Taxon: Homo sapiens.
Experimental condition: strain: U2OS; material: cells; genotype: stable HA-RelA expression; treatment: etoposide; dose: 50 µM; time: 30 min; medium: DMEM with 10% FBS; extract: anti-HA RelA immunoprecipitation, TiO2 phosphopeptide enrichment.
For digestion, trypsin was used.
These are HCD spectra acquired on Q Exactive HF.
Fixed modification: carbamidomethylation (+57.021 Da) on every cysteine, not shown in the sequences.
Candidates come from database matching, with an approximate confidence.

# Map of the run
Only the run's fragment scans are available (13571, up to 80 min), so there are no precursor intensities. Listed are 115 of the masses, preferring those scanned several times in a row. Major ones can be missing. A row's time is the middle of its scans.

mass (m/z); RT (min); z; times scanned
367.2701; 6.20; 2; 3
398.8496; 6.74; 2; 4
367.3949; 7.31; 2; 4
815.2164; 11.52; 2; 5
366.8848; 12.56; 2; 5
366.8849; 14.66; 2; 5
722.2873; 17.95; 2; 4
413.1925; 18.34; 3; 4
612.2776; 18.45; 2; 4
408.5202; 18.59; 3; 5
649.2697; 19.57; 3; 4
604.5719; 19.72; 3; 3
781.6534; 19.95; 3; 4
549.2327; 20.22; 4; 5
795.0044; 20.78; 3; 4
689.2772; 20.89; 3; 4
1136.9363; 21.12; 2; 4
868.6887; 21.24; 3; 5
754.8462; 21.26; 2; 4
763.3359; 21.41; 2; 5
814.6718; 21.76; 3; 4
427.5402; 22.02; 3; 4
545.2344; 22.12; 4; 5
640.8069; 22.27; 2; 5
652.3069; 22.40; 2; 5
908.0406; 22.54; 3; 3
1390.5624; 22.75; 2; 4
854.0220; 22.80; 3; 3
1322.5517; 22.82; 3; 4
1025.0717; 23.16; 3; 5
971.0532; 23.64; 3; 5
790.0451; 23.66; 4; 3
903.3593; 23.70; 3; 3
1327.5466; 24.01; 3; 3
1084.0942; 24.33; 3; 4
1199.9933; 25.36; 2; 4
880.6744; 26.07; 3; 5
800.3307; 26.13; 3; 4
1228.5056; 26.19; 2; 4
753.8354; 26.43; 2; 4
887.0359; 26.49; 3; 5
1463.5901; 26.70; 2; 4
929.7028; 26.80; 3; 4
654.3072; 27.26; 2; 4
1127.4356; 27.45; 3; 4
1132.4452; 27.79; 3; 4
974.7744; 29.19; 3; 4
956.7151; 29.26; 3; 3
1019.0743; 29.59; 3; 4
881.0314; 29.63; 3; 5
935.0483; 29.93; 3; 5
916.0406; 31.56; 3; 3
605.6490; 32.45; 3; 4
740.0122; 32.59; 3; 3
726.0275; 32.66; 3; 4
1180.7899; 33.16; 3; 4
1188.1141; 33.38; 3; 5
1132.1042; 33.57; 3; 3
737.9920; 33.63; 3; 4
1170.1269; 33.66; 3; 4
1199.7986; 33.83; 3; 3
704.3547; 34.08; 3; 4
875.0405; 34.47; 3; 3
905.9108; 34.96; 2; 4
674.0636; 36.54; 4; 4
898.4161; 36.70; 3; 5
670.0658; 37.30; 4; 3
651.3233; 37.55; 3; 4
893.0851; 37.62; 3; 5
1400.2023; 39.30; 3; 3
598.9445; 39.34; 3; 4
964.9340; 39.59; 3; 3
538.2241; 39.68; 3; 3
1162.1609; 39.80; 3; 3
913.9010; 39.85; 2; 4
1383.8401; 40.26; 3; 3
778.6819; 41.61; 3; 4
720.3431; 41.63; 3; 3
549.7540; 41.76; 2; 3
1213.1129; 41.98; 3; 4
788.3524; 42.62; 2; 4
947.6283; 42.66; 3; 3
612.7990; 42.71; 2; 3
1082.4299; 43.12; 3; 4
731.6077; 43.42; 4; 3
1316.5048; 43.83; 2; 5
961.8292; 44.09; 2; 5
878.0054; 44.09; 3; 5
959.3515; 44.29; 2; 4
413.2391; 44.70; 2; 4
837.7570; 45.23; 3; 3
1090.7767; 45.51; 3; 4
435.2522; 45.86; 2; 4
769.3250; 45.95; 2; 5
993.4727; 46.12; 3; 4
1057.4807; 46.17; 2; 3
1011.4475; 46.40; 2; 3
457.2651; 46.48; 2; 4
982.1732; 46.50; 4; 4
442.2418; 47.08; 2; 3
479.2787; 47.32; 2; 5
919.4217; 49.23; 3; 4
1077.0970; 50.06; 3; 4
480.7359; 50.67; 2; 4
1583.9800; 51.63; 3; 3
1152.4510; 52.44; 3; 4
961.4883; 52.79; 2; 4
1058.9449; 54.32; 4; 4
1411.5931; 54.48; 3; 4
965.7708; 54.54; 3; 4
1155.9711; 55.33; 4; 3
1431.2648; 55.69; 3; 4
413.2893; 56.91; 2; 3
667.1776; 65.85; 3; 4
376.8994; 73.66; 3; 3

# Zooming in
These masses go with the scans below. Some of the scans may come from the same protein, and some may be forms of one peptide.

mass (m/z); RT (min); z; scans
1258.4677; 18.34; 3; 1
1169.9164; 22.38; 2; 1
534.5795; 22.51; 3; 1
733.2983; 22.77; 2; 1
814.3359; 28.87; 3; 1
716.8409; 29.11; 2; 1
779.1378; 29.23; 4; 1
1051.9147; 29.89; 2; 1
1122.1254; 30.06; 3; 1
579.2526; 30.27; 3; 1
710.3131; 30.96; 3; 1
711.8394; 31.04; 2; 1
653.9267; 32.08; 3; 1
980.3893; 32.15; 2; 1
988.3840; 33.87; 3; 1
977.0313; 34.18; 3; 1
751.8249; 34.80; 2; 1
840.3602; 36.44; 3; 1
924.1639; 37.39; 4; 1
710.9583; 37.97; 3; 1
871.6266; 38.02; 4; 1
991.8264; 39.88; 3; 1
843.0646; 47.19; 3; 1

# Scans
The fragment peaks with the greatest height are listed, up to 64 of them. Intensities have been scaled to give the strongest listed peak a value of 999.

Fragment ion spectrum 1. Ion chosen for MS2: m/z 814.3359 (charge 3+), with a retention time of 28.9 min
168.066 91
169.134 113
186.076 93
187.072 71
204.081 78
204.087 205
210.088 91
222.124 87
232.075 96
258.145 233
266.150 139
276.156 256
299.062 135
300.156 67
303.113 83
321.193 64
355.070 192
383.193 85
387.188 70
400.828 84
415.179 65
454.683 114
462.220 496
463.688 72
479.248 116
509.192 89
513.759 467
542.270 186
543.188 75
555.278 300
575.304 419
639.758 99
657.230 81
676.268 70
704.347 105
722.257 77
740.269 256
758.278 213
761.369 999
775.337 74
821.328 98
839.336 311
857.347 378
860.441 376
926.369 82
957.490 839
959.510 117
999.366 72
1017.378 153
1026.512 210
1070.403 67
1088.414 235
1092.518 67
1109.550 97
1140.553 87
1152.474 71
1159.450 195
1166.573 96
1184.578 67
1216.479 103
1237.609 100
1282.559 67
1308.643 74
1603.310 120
Likeliest peptide: EM(ox)EHNTVCAAGTS(ph)PVGEIGEEK
P(correct): 0.85
Other possibilities: -
Source protein: Protein SON (SON, P18583)
Fragment matches: GE internal (187.072), CA-CO internal (204.081), CA internal (232.075), y2-H2O (258.145), y2 (276.156), GEI internal (300.156), CAA internal (303.113), PVGE internal (383.193), y3-H2O (387.188), y4 (462.220), y9 2+ (479.248), b8 2+ (509.192), y10-H3PO4 2+ (513.759), b4 (543.188), y5 (575.304), b5 (657.230), y6 (704.347), b6-H2O (740.269), b6 (758.278), y7 (761.369), b7-H2O (839.336), b7 (857.347), y8 (860.441), y9 (957.490), b8-H2O (999.366), b8 (1017.378), y10-H3PO4 (1026.512), b9-H2O (1070.403), b9 (1088.414), b11-CH4SO (1152.474), b10 (1159.450), y12-H3PO4 (1184.578), b11 (1216.479), y12 (1282.559)

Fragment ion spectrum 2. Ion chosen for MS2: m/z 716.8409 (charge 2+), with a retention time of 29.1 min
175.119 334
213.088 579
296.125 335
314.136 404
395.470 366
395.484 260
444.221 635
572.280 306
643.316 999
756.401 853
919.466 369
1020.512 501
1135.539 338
Likeliest peptide: EAPDTYLAQGPDR
P(correct): 0.99
Other possibilities: -
Source protein: NF-kappa-B inhibitor beta (NFKBIB, Q15653)
Fragment matches: y1 (175.119), PD internal (213.088), PDT-H2O internal (296.125), PDT internal (314.136), y4 (444.221), y5 (572.280), y6 (643.316), y7 (756.401), y8 (919.466), y9 (1020.512), y10 (1135.539)

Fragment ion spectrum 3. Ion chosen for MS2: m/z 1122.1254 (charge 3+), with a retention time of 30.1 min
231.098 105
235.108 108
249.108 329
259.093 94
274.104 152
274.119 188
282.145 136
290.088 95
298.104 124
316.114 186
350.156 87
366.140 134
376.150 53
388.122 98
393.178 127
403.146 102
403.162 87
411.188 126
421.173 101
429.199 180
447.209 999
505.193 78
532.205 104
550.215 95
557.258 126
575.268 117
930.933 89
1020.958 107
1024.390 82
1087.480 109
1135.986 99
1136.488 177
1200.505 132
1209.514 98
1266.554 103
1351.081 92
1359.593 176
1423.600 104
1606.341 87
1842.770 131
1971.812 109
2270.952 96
Likeliest peptide: FSGEEGEIEDDES(ph)GTENREEKDNIQPTTE
P(correct): 0.85
Other possibilities: FSGEEGEIEDDESGT(ph)ENREEKDNIQPTTE - 0.05
Source protein: Thyroid hormone receptor-associated protein 3 (THRAP3, Q9Y2W1)
Fragment matches, assuming the first: y2-H2O (231.098), b2 (235.108), y2 (249.108), EE internal (259.093), SGE internal (274.104), b3-H2O (274.119), GEE-H2O internal (298.104), GEE internal (316.114), y3 (350.156), a4 (393.178), SGEE internal (403.146), b4-H2O (403.162), b4 (421.173), y4-H2O (429.199), y4 (447.209), b5-H2O (532.205), b5 (550.215), y5-H2O (557.258), y5 (575.268), y16 2+ (930.933), y19-H3PO4 2+ (1087.480), y21-H3PO4 2+ (1209.514), y25-H3PO4 2+ (1423.600)

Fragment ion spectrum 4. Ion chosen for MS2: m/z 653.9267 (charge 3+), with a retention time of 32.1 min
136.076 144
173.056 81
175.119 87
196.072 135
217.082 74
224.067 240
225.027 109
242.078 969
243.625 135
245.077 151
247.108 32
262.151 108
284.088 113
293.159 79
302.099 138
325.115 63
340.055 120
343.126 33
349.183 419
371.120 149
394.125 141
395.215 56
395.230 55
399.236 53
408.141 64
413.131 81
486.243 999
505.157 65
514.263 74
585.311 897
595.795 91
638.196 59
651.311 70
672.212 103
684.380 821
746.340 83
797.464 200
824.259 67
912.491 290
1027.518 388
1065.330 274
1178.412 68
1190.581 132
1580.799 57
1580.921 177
Likeliest peptide: S(ph)GDEGDEYDDIVVHSSR
P(correct): 0.99
Other possibilities: -
Source protein: NF-kappa-B inhibitor beta (NFKBIB, Q15653)
Fragment matches: imm(Y) (136.076), GD internal (173.056), y1 (175.119), DE-CO internal (217.082), b2 (225.027), b3-H3PO4 (242.078), y4 2+ (243.625), DE internal (245.077), y2 (262.151), GDE-H2O internal (284.088), y5 2+ (293.159), GDE internal (302.099), b3 (340.055), y3 (349.183), b4-H3PO4 (371.120), YDD internal (394.125), y7 2+ (399.236), DEY internal (408.141), y4 (486.243), y9 2+ (514.263), y5 (585.311), y10 2+ (595.795), y11-H2O 2+ (651.311), b7-H3PO4 (672.212), y6 (684.380), y13 2+ (746.340), y7 (797.464), y8 (912.491), y9 (1027.518), b10-H3PO4 (1065.330), b11-H3PO4 (1178.412), y10 (1190.581)

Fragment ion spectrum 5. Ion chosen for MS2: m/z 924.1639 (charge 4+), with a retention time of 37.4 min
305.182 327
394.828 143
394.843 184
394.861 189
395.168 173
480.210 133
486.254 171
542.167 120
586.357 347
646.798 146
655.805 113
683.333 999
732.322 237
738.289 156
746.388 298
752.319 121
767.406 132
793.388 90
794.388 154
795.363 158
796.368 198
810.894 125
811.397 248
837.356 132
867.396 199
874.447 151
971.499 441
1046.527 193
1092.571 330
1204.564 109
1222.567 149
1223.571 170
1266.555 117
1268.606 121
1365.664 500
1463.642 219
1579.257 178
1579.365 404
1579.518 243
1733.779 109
Likeliest peptide: HCEDPVVIDDGDS(ph)PLDQEQEQLPVEPHSDLAK as its M+2 isotope
P(correct): 0.55
Other possibilities: -
Source protein: Zinc finger protein 496 (ZNF496, Q96IT1), if the peptide is right
Fragment matches: b4 (542.167), b6 (738.289), y7 (767.406), b7 (837.356), y10 (1092.571)

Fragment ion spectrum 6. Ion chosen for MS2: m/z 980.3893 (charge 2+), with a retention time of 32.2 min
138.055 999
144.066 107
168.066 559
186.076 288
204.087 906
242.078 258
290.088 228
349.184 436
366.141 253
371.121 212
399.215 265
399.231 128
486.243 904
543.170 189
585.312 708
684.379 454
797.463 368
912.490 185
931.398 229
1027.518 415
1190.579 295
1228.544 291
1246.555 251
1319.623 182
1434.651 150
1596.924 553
The same neutral mass as scan 4, at another charge and at about the same time. The peaks in common include scan 4's y3, y4, y5, y6, y7, y8, y9 and y10.
Likeliest peptide: S(ph)GDEGDEYDDIVVHSSR
P(correct): 0.99
Other possibilities: -
Source protein: NF-kappa-B inhibitor beta (NFKBIB, Q15653)
Fragment matches: b3-H3PO4 (242.078), y3 (349.184), b4-H3PO4 (371.121), y4 (486.243), b6-H3PO4 (543.170), y5 (585.312), y6 (684.379), y7 (797.463), y8 (912.490), p-H3PO4 2+ (931.398), y9 (1027.518), y10 (1190.579), y11 (1319.623), y12 (1434.651)

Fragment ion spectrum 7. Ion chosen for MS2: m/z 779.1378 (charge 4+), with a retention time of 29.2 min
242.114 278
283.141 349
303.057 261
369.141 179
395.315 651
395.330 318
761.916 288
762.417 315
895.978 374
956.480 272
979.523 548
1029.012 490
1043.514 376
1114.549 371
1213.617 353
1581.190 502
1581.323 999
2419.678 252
Likeliest peptide: STAQQELDGKPAS(ph)PTPVIVASHTANKEEK
P(correct): 0.40
Other possibilities: STAQQELDGKPASPT(ph)PVIVASHTANKEEK - 0.15
Source protein: Coatomer subunit beta' (COPB2, P35606), if the peptide is right
Fragment matches, assuming the first: b3-H2O (242.114), y14 2+ (761.916), y14 2+ isotope (762.417), y8 (956.480), y19-H3PO4 2+ (979.523), y9 (1043.514), y10 (1114.549), y11 (1213.617)

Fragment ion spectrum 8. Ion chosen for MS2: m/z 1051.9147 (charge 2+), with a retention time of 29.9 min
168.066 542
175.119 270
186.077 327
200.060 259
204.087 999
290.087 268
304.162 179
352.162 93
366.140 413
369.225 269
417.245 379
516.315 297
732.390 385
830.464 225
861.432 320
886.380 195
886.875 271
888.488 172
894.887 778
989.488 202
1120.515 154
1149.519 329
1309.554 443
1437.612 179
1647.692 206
Likeliest peptide: ESPGS(ph)QQCCQESEVLER
P(correct): 0.80
Other possibilities: ES(ph)PGSQQCCQESEVLER - 0.15
Source protein: Nuclear body protein SP140-like protein (SP140L, Q9H930) (or a close relative)
Fragment matches, assuming the first: y1 (175.119), y2 (304.162), y3 (417.245), y4 (516.315), y6 (732.390), y7 (861.432), y15-H3PO4 2+ (894.887), y8 (989.488), y9 (1149.519), y10 (1309.554), y11 (1437.612)

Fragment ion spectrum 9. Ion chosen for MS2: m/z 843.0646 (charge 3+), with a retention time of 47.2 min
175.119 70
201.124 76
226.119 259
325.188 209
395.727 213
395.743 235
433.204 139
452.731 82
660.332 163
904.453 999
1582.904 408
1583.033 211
Likeliest peptide: EVPQVSYLDS(ph)PSLQPFQVEER
P(correct): 0.35
Other possibilities: EVPQVSYLDSPS(ph)LQPFQVEER - 0.10; EVPQVSY(ph)LDSPSLQPFQVEER - 0.10; EVPQVS(ph)YLDSPSLQPFQVEER - 0.05
Source protein: Zinc finger protein 496 (ZNF496, Q96IT1), if the peptide is right
Fragment matches, assuming the first: y1 (175.119), a2 (201.124), PQ internal (226.119), VPQ internal (325.188), y3 (433.204), y7 2+ (452.731), y5 (660.332), y7 (904.453)

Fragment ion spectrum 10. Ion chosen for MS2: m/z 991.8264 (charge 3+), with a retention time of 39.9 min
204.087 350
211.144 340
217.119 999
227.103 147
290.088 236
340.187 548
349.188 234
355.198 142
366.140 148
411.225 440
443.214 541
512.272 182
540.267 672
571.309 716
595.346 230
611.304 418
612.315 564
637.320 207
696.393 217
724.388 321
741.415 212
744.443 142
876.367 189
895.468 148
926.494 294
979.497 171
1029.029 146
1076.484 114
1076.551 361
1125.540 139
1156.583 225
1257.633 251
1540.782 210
Likeliest peptide: ALPLEAEPPPGPPS(ph)PSVTTEGQAVKPEPT
P(correct): 0.85
Other possibilities: -
Source protein: Zinc finger protein 276 (ZNF276, Q8N554)
Fragment matches: LP internal (211.144), y2 (217.119), EP internal (227.103), PLE internal (340.187), PPPG internal (349.188), KPE internal (355.198), PLEA internal (411.225), y4 (443.214), PLEAE internal (540.267), y5 (571.309), b6 (595.346), PLEAEP internal (637.320), a7 (696.393), b7 (724.388), y7 (741.415), y9 (926.494), y20-H3PO4 2+ (979.497), y22-H3PO4 2+ (1076.551), y22 2+ (1125.540), y11 (1156.583), y12 (1257.633), y15 (1540.782)

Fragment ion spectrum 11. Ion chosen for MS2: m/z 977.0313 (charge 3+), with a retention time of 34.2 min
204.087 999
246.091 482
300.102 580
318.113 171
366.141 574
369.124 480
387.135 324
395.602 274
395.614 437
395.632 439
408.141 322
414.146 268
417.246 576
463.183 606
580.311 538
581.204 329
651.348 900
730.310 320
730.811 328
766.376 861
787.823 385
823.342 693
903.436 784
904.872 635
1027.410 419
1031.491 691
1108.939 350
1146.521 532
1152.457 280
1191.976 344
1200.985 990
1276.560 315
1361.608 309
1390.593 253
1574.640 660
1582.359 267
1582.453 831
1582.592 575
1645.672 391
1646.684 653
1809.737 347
Likeliest peptide: EGMNPSYDEYADS(ph)DEDQHDAYLER
P(correct): 0.99
Other possibilities: -
Source protein: FACT complex subunit SSRP1 (SSRP1, Q08945)
Fragment matches: MN internal (246.091), b3-H2O (300.102), b3 (318.113), YDE internal (408.141), b4-H2O (414.146), y3 (417.246), PSYD internal (463.183), y4 (580.311), y5 (651.348), y12-H3PO4 2+ (730.310), y12-H3PO4 2+ isotope (730.811), y6 (766.376), y13-H3PO4 2+ (787.823), y14-H3PO4 2+ (823.342), y7 (903.436), y15-H3PO4 2+ (904.872), y8 (1031.491), y9 (1146.521), y11 (1390.593), y13-H3PO4 (1574.640), y14-H3PO4 (1645.672), y14-H3PO4 isotope (1646.684)

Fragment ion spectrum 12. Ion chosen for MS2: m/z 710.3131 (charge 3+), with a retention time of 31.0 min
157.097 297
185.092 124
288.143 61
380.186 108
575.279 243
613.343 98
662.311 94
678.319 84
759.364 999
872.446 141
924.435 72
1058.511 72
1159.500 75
Likeliest peptide: SPPGENPS(ph)PQGELPSPESSR
P(correct): 0.85
Other possibilities: -
Source protein: Zinc finger protein 496 (ZNF496, Q96IT1)
Fragment matches: a2 (157.097), b2 (185.092), y5 2+ (288.143), y7 2+ (380.186), y5 (575.279), y6 (662.311), y7 (759.364), y8 (872.446), y10 (1058.511), b12-H3PO4 (1159.500)

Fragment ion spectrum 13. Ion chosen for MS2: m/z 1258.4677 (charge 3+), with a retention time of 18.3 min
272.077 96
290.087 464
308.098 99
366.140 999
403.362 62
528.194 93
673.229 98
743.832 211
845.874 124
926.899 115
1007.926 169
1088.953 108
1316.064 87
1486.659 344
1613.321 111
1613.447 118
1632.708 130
Likeliest peptide: unidentified

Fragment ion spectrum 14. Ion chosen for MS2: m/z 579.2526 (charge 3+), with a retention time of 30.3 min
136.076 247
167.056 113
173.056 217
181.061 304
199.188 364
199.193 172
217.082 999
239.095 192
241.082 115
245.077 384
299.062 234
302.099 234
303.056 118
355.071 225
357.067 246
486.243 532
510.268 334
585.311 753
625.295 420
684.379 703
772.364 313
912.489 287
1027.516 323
Against scan 4, the neutral mass is about 224.02 Da lighter. Recurring here: that scan's y4, y5, y6, y8 and y9.
Likeliest peptide: DEGDEYDDIVVHSSR
P(correct): 0.99
Other possibilities: -
Source protein: NF-kappa-B inhibitor beta (NFKBIB, Q15653)
Fragment matches: imm(Y) (136.076), GD internal (173.056), a2 (217.082), b2 (245.077), b3 (302.099), y4 (486.243), y5 (585.311), y6 (684.379), y8 (912.489), y9 (1027.516)

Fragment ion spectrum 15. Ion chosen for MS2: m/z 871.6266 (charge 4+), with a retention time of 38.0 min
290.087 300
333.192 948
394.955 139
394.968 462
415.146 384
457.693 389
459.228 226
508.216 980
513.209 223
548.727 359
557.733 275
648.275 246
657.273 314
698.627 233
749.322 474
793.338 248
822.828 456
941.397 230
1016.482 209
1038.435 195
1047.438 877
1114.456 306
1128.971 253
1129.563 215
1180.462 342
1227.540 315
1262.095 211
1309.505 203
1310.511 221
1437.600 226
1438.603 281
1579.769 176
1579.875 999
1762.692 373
Likeliest peptide: T(ph)PDTNHTPVALYPDSDLEKEEEESEEDWK
P(correct): 0.65
Other possibilities: TPDT(ph)NHTPVALYPDSDLEKEEEESEEDWK - 0.10; TPDTNHT(ph)PVALYPDSDLEKEEEESEEDWK - 0.10
Source protein: NF-kappa-B inhibitor beta (NFKBIB, Q15653)
Fragment matches, assuming the first: y2 (333.192), b7-H2O 2+ (415.146), b9-H2O 2+ (513.209), b10-H2O 2+ (548.727), b10 2+ (557.733), b6-H3PO4 (648.275), PDSDLE internal (657.273), y17 3+ (698.627), b7-H3PO4 (749.322), y6 (793.338), y15 2+ (941.397), b10-H3PO4 (1016.482), y17-H2O 2+ (1038.435), y17 2+ (1047.438), b10 (1114.456), y18 2+ (1128.971), b11-H3PO4 (1129.563), y9 (1180.462), b11 (1227.540), y10 (1309.505), y10 isotope (1310.511), y11 (1437.600), y11 isotope (1438.603)

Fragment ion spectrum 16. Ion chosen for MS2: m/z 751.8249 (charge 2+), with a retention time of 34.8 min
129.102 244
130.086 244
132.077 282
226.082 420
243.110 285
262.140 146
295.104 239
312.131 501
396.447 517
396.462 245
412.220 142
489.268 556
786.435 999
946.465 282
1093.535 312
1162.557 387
Likeliest peptide: NQS(ph)FCPTVNLDK
P(correct): 0.99
Other possibilities: -
Source protein: Large ribosomal subunit protein uL15 (RPL27A, P46776)
Fragment matches: y1-H2O (129.102), y1-NH3 (130.086), b2-NH3 (226.082), b2 (243.110), y2 (262.140), b3-H3PO4 (312.131), PTVN internal (412.220), y4 (489.268), y7 (786.435), y8 (946.465), y9 (1093.535), y10-H3PO4 (1162.557)

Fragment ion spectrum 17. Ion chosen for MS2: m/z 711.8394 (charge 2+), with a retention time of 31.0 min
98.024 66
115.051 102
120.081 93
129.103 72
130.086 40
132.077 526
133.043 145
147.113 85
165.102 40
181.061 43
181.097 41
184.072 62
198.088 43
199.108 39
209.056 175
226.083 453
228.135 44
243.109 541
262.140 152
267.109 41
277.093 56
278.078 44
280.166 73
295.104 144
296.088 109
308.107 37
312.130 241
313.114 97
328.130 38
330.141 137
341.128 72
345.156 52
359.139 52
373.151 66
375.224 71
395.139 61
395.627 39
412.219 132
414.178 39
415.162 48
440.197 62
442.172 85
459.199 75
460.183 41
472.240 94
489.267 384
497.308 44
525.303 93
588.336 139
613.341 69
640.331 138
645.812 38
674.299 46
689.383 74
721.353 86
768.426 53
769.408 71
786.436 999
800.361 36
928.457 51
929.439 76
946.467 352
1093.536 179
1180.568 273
Compared with scan 16, this peptide measures about 79.97 Da lighter. Shared peaks include scan 16's b2, y2, y4, y7, y8 and y9.
Likeliest peptide: NQSFCPTVNLDK
P(correct): 0.99
Other possibilities: -
Source protein: Large ribosomal subunit protein uL15 (RPL27A, P46776)
Fragment matches: imm(F) (120.081), y1-H2O (129.103), y1-NH3 (130.086), imm(C(cam)) (133.043), y1 (147.113), PT-H2O internal (181.097), PT internal (199.108), b2-NH3 (226.083), NL internal (228.135), b2 (243.109), y2 (262.140), FC internal (308.107), b3-H2O (312.130), b3-NH3 (313.114), b3 (330.141), CPT-H2O internal (341.128), CPT internal (359.139), y3 (375.224), SFC internal (395.139), PTVN internal (412.219), b4-H2O (459.199), b4-NH3 (460.183), y4-NH3 (472.240), y4 (489.267), PTVNL internal (525.303), y5 (588.336), PTVNLD internal (640.331), y11-H2O 2+ (645.812), y6 (689.383), y7-H2O (768.426), y7-NH3 (769.408), y7 (786.436), y8-H2O (928.457), y8-NH3 (929.439), y8 (946.467), y9 (1093.536), y10 (1180.568)

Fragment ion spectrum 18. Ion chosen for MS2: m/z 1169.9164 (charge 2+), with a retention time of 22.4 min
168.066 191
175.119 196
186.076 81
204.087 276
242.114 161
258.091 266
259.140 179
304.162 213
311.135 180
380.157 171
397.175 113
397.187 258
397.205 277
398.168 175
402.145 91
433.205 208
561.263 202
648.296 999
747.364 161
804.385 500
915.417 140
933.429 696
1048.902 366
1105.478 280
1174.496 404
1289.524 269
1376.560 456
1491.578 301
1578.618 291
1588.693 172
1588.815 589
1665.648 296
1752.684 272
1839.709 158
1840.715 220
Likeliest peptide: SGPCSSSSDSDS(ph)GDEGVSQEER
P(correct): 0.99
Other possibilities: -
Source protein: a variant or close relative of NF-kappa-B inhibitor beta (NFKBIB, Q15653)
Fragment matches: y1 (175.119), b3 (242.114), PC internal (258.091), y2 (304.162), b4 (402.145), y3 (433.205), y4 (561.263), y5 (648.296), y6 (747.364), y7 (804.385), y8-H2O (915.417), y8 (933.429), y20-H3PO4 2+ (1048.902), y10 (1105.478), y11-H3PO4 (1174.496), y12-H3PO4 (1289.524), y13-H3PO4 (1376.560), y14-H3PO4 (1491.578), y15-H3PO4 (1578.618), y16-H3PO4 (1665.648), y17-H3PO4 (1752.684), y18-H3PO4 (1839.709), y18-H3PO4 isotope (1840.715)

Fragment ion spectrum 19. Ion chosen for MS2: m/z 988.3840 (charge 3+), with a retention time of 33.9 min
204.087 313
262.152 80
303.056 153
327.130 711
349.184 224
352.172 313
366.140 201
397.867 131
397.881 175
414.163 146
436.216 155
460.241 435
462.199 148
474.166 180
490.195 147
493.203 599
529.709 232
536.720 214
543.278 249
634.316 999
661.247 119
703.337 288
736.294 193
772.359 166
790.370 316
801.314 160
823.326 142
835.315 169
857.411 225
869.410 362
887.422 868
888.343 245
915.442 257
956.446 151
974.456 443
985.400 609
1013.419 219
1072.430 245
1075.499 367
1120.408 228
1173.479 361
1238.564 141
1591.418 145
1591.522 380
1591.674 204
Likeliest peptide: SGSMEEDVDTSPGGDYYTSPSS(ph)PTSSSR
P(correct): 0.90
Other possibilities: -
Source protein: Nuclear factor 1 C-type (NFIC, P08651)
Fragment matches: y2 (262.152), PGGD internal (327.130), y3 (349.184), y7-H3PO4 2+ (352.172), y4 (436.216), b5-H2O (474.166), PGGDY internal (490.195), y9 2+ (493.203), y10 2+ (536.720), y6 (634.316), y7-H3PO4 (703.337), y8-H3PO4 (790.370), y7 (801.314), b8 (835.315), y9-H3PO4 (887.422), y8 (888.343), y10-H3PO4 (974.456), y9 (985.400), y10 (1072.430), y11-H3PO4 (1075.499), b11-H2O (1120.408), y11 (1173.479), y12-H3PO4 (1238.564)

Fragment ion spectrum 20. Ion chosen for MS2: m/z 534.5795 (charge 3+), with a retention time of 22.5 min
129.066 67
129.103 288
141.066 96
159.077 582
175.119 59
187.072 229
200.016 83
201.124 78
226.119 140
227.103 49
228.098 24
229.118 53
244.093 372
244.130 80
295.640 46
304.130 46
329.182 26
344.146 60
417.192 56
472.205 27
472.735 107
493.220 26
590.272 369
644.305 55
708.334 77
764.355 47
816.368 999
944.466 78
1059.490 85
Likeliest peptide: DAGADLDKPEPTCGR
P(correct): 0.99
Other possibilities: -
Source protein: NF-kappa-B inhibitor beta (NFKBIB, Q15653)
Fragment matches: AG internal (129.066), a2 (159.077), y1 (175.119), b2 (187.072), DL-CO internal (201.124), PE internal (227.103), DL internal (229.118), b3 (244.093), DK internal (244.130), y5 2+ (295.640), DLD internal (344.146), y8 2+ (472.735), y4 (493.220), y5 (590.272), y11 2+ (644.305), y13 2+ (708.334), y7 (816.368), y8 (944.466), y9 (1059.490)

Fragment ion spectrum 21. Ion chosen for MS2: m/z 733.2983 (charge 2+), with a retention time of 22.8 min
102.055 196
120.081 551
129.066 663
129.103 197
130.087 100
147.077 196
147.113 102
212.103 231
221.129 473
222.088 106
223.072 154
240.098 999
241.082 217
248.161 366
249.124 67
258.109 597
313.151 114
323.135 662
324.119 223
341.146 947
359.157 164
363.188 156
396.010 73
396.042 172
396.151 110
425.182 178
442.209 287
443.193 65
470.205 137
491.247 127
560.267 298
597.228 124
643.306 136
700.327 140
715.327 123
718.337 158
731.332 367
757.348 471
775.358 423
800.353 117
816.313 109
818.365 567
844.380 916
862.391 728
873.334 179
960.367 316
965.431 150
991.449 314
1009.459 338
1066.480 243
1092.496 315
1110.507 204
Likeliest peptide: EQTFSGGTS(ph)QDTK
P(correct): 0.95
Other possibilities: -
Source protein: Thyroid hormone receptor-associated protein 3 (THRAP3, Q9Y2W1)
Fragment matches: a1 (102.055), imm(F) (120.081), y1-H2O (129.103), y1-NH3 (130.087), y1 (147.113), TF-CO internal (221.129), b2-H2O (240.098), b2-NH3 (241.082), y2 (248.161), TF internal (249.124), b2 (258.109), b3-H2O (341.146), b3 (359.157), y3 (363.188), y4 (491.247), y5-H3PO4 (560.267), y7-H3PO4 (718.337), y8-H3PO4 (775.358), y7 (816.313), y9-H3PO4 (862.391), y8 (873.334), y9 (960.367), y10-H3PO4 (1009.459), y11-H3PO4 (1110.507)

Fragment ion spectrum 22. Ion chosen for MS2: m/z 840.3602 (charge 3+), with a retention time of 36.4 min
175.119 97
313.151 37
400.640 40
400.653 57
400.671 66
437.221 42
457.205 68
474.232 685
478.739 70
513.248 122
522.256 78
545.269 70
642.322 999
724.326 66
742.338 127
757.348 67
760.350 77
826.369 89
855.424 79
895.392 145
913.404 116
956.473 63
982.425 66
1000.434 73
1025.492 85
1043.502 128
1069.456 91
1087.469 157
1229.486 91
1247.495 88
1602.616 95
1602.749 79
Likeliest peptide: SPGASVSSSLTSLCSSSS(ph)DPAPSDR
P(correct): 0.85
Other possibilities: SPGASVSSSLTSLCSSS(ph)SDPAPSDR - 0.10
Source protein: NHS-like protein 3 (NHSL3, Q9P206)
Fragment matches, assuming the first: y1 (175.119), b4 (313.151), y4-NH3 (457.205), y4 (474.232), y5 (545.269), y6 (642.322), b9-H2O (742.338), y7 (757.348), b9 (760.350), y8-H3PO4 (826.369), b10-H2O (855.424), y9-H3PO4 (913.404), b11-H2O (956.473), y10-H3PO4 (1000.434), b12-H2O (1043.502), y11-H3PO4 (1087.469), y12-H3PO4 (1247.495)

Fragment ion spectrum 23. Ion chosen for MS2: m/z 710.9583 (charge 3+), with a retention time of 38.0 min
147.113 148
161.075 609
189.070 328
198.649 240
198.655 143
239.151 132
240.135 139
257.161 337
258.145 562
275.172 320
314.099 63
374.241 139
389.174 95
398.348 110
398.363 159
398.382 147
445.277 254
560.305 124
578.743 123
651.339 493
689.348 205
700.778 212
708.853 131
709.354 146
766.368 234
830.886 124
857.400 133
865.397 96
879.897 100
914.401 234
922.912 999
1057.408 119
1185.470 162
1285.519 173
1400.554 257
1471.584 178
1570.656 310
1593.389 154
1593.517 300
Likeliest peptide: GMDS(ph)EDDLRDEVEDAVQK
P(correct): 0.99
Other possibilities: -
Source protein: OTU domain-containing protein 3 (OTUD3, Q5T2D3)
Fragment matches: y1 (147.113), a2 (161.075), b2 (189.070), y2-H2O (257.161), y2-NH3 (258.145), y2 (275.172), y3 (374.241), y4 (445.277), y5 (560.305), y11 2+ (651.339), y6 (689.348), y12 2+ (708.853), y12 2+ isotope (709.354), y13 2+ (766.368), y14 2+ (830.886), y15-H3PO4 2+ (865.397), y16-H3PO4 2+ (922.912)

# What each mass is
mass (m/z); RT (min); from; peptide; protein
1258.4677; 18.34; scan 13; unassigned; -
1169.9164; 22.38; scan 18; SGPCSSSSDSDS(ph)GDEGVSQEER; a variant or close relative of NFKBIB
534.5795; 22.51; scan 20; DAGADLDKPEPTCGR; NFKBIB
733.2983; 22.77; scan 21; EQTFSGGTS(ph)QDTK; THRAP3
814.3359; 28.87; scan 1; EM(ox)EHNTVCAAGTS(ph)PVGEIGEEK; SON
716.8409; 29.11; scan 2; EAPDTYLAQGPDR; NFKBIB
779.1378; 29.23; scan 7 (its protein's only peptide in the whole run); STAQQELDGKPAS(ph)PTPVIVASHTANKEEK (only a guess); COPB2, if the peptide is right (rests on one peptide)
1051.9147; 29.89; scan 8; ESPGS(ph)QQCCQESEVLER (site uncertain); SP140L (or a close relative)
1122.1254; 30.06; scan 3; FSGEEGEIEDDES(ph)GTENREEKDNIQPTTE (site uncertain); THRAP3
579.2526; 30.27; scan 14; DEGDEYDDIVVHSSR; NFKBIB
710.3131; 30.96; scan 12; SPPGENPS(ph)PQGELPSPESSR; ZNF496
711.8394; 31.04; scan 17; NQSFCPTVNLDK; RPL27A
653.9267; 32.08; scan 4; S(ph)GDEGDEYDDIVVHSSR; NFKBIB
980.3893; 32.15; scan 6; S(ph)GDEGDEYDDIVVHSSR; NFKBIB
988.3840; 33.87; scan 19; SGSMEEDVDTSPGGDYYTSPSS(ph)PTSSSR; NFIC
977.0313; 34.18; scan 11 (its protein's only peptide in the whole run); EGMNPSYDEYADS(ph)DEDQHDAYLER; SSRP1 (rests on one peptide)
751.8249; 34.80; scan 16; NQS(ph)FCPTVNLDK; RPL27A
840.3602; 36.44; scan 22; SPGASVSSSLTSLCSSSS(ph)DPAPSDR (site uncertain); NHSL3
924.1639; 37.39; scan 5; HCEDPVVIDDGDS(ph)PLDQEQEQLPVEPHSDLAK as its M+2 isotope (uncertain); ZNF496, if the peptide is right
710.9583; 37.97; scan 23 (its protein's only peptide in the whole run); GMDS(ph)EDDLRDEVEDAVQK; OTUD3 (rests on one peptide)
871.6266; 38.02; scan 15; T(ph)PDTNHTPVALYPDSDLEKEEEESEEDWK (site uncertain); NFKBIB
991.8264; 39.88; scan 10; ALPLEAEPPPGPPS(ph)PSVTTEGQAVKPEPT; ZNF276
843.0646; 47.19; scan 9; EVPQVSYLDS(ph)PSLQPFQVEER (only a guess); ZNF496, if the peptide is right

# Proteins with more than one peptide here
- Scans 2, 4, 6, 14, 15, 18 and 20: 6 peptides of NF-kappa-B inhibitor beta (NFKBIB, Q15653) or of its close relatives.
- Scans 3 and 21: 2 peptides of Thyroid hormone receptor-associated protein 3 (THRAP3, Q9Y2W1). These scans cover residues 203-215 and 927-955 of its 955 residues.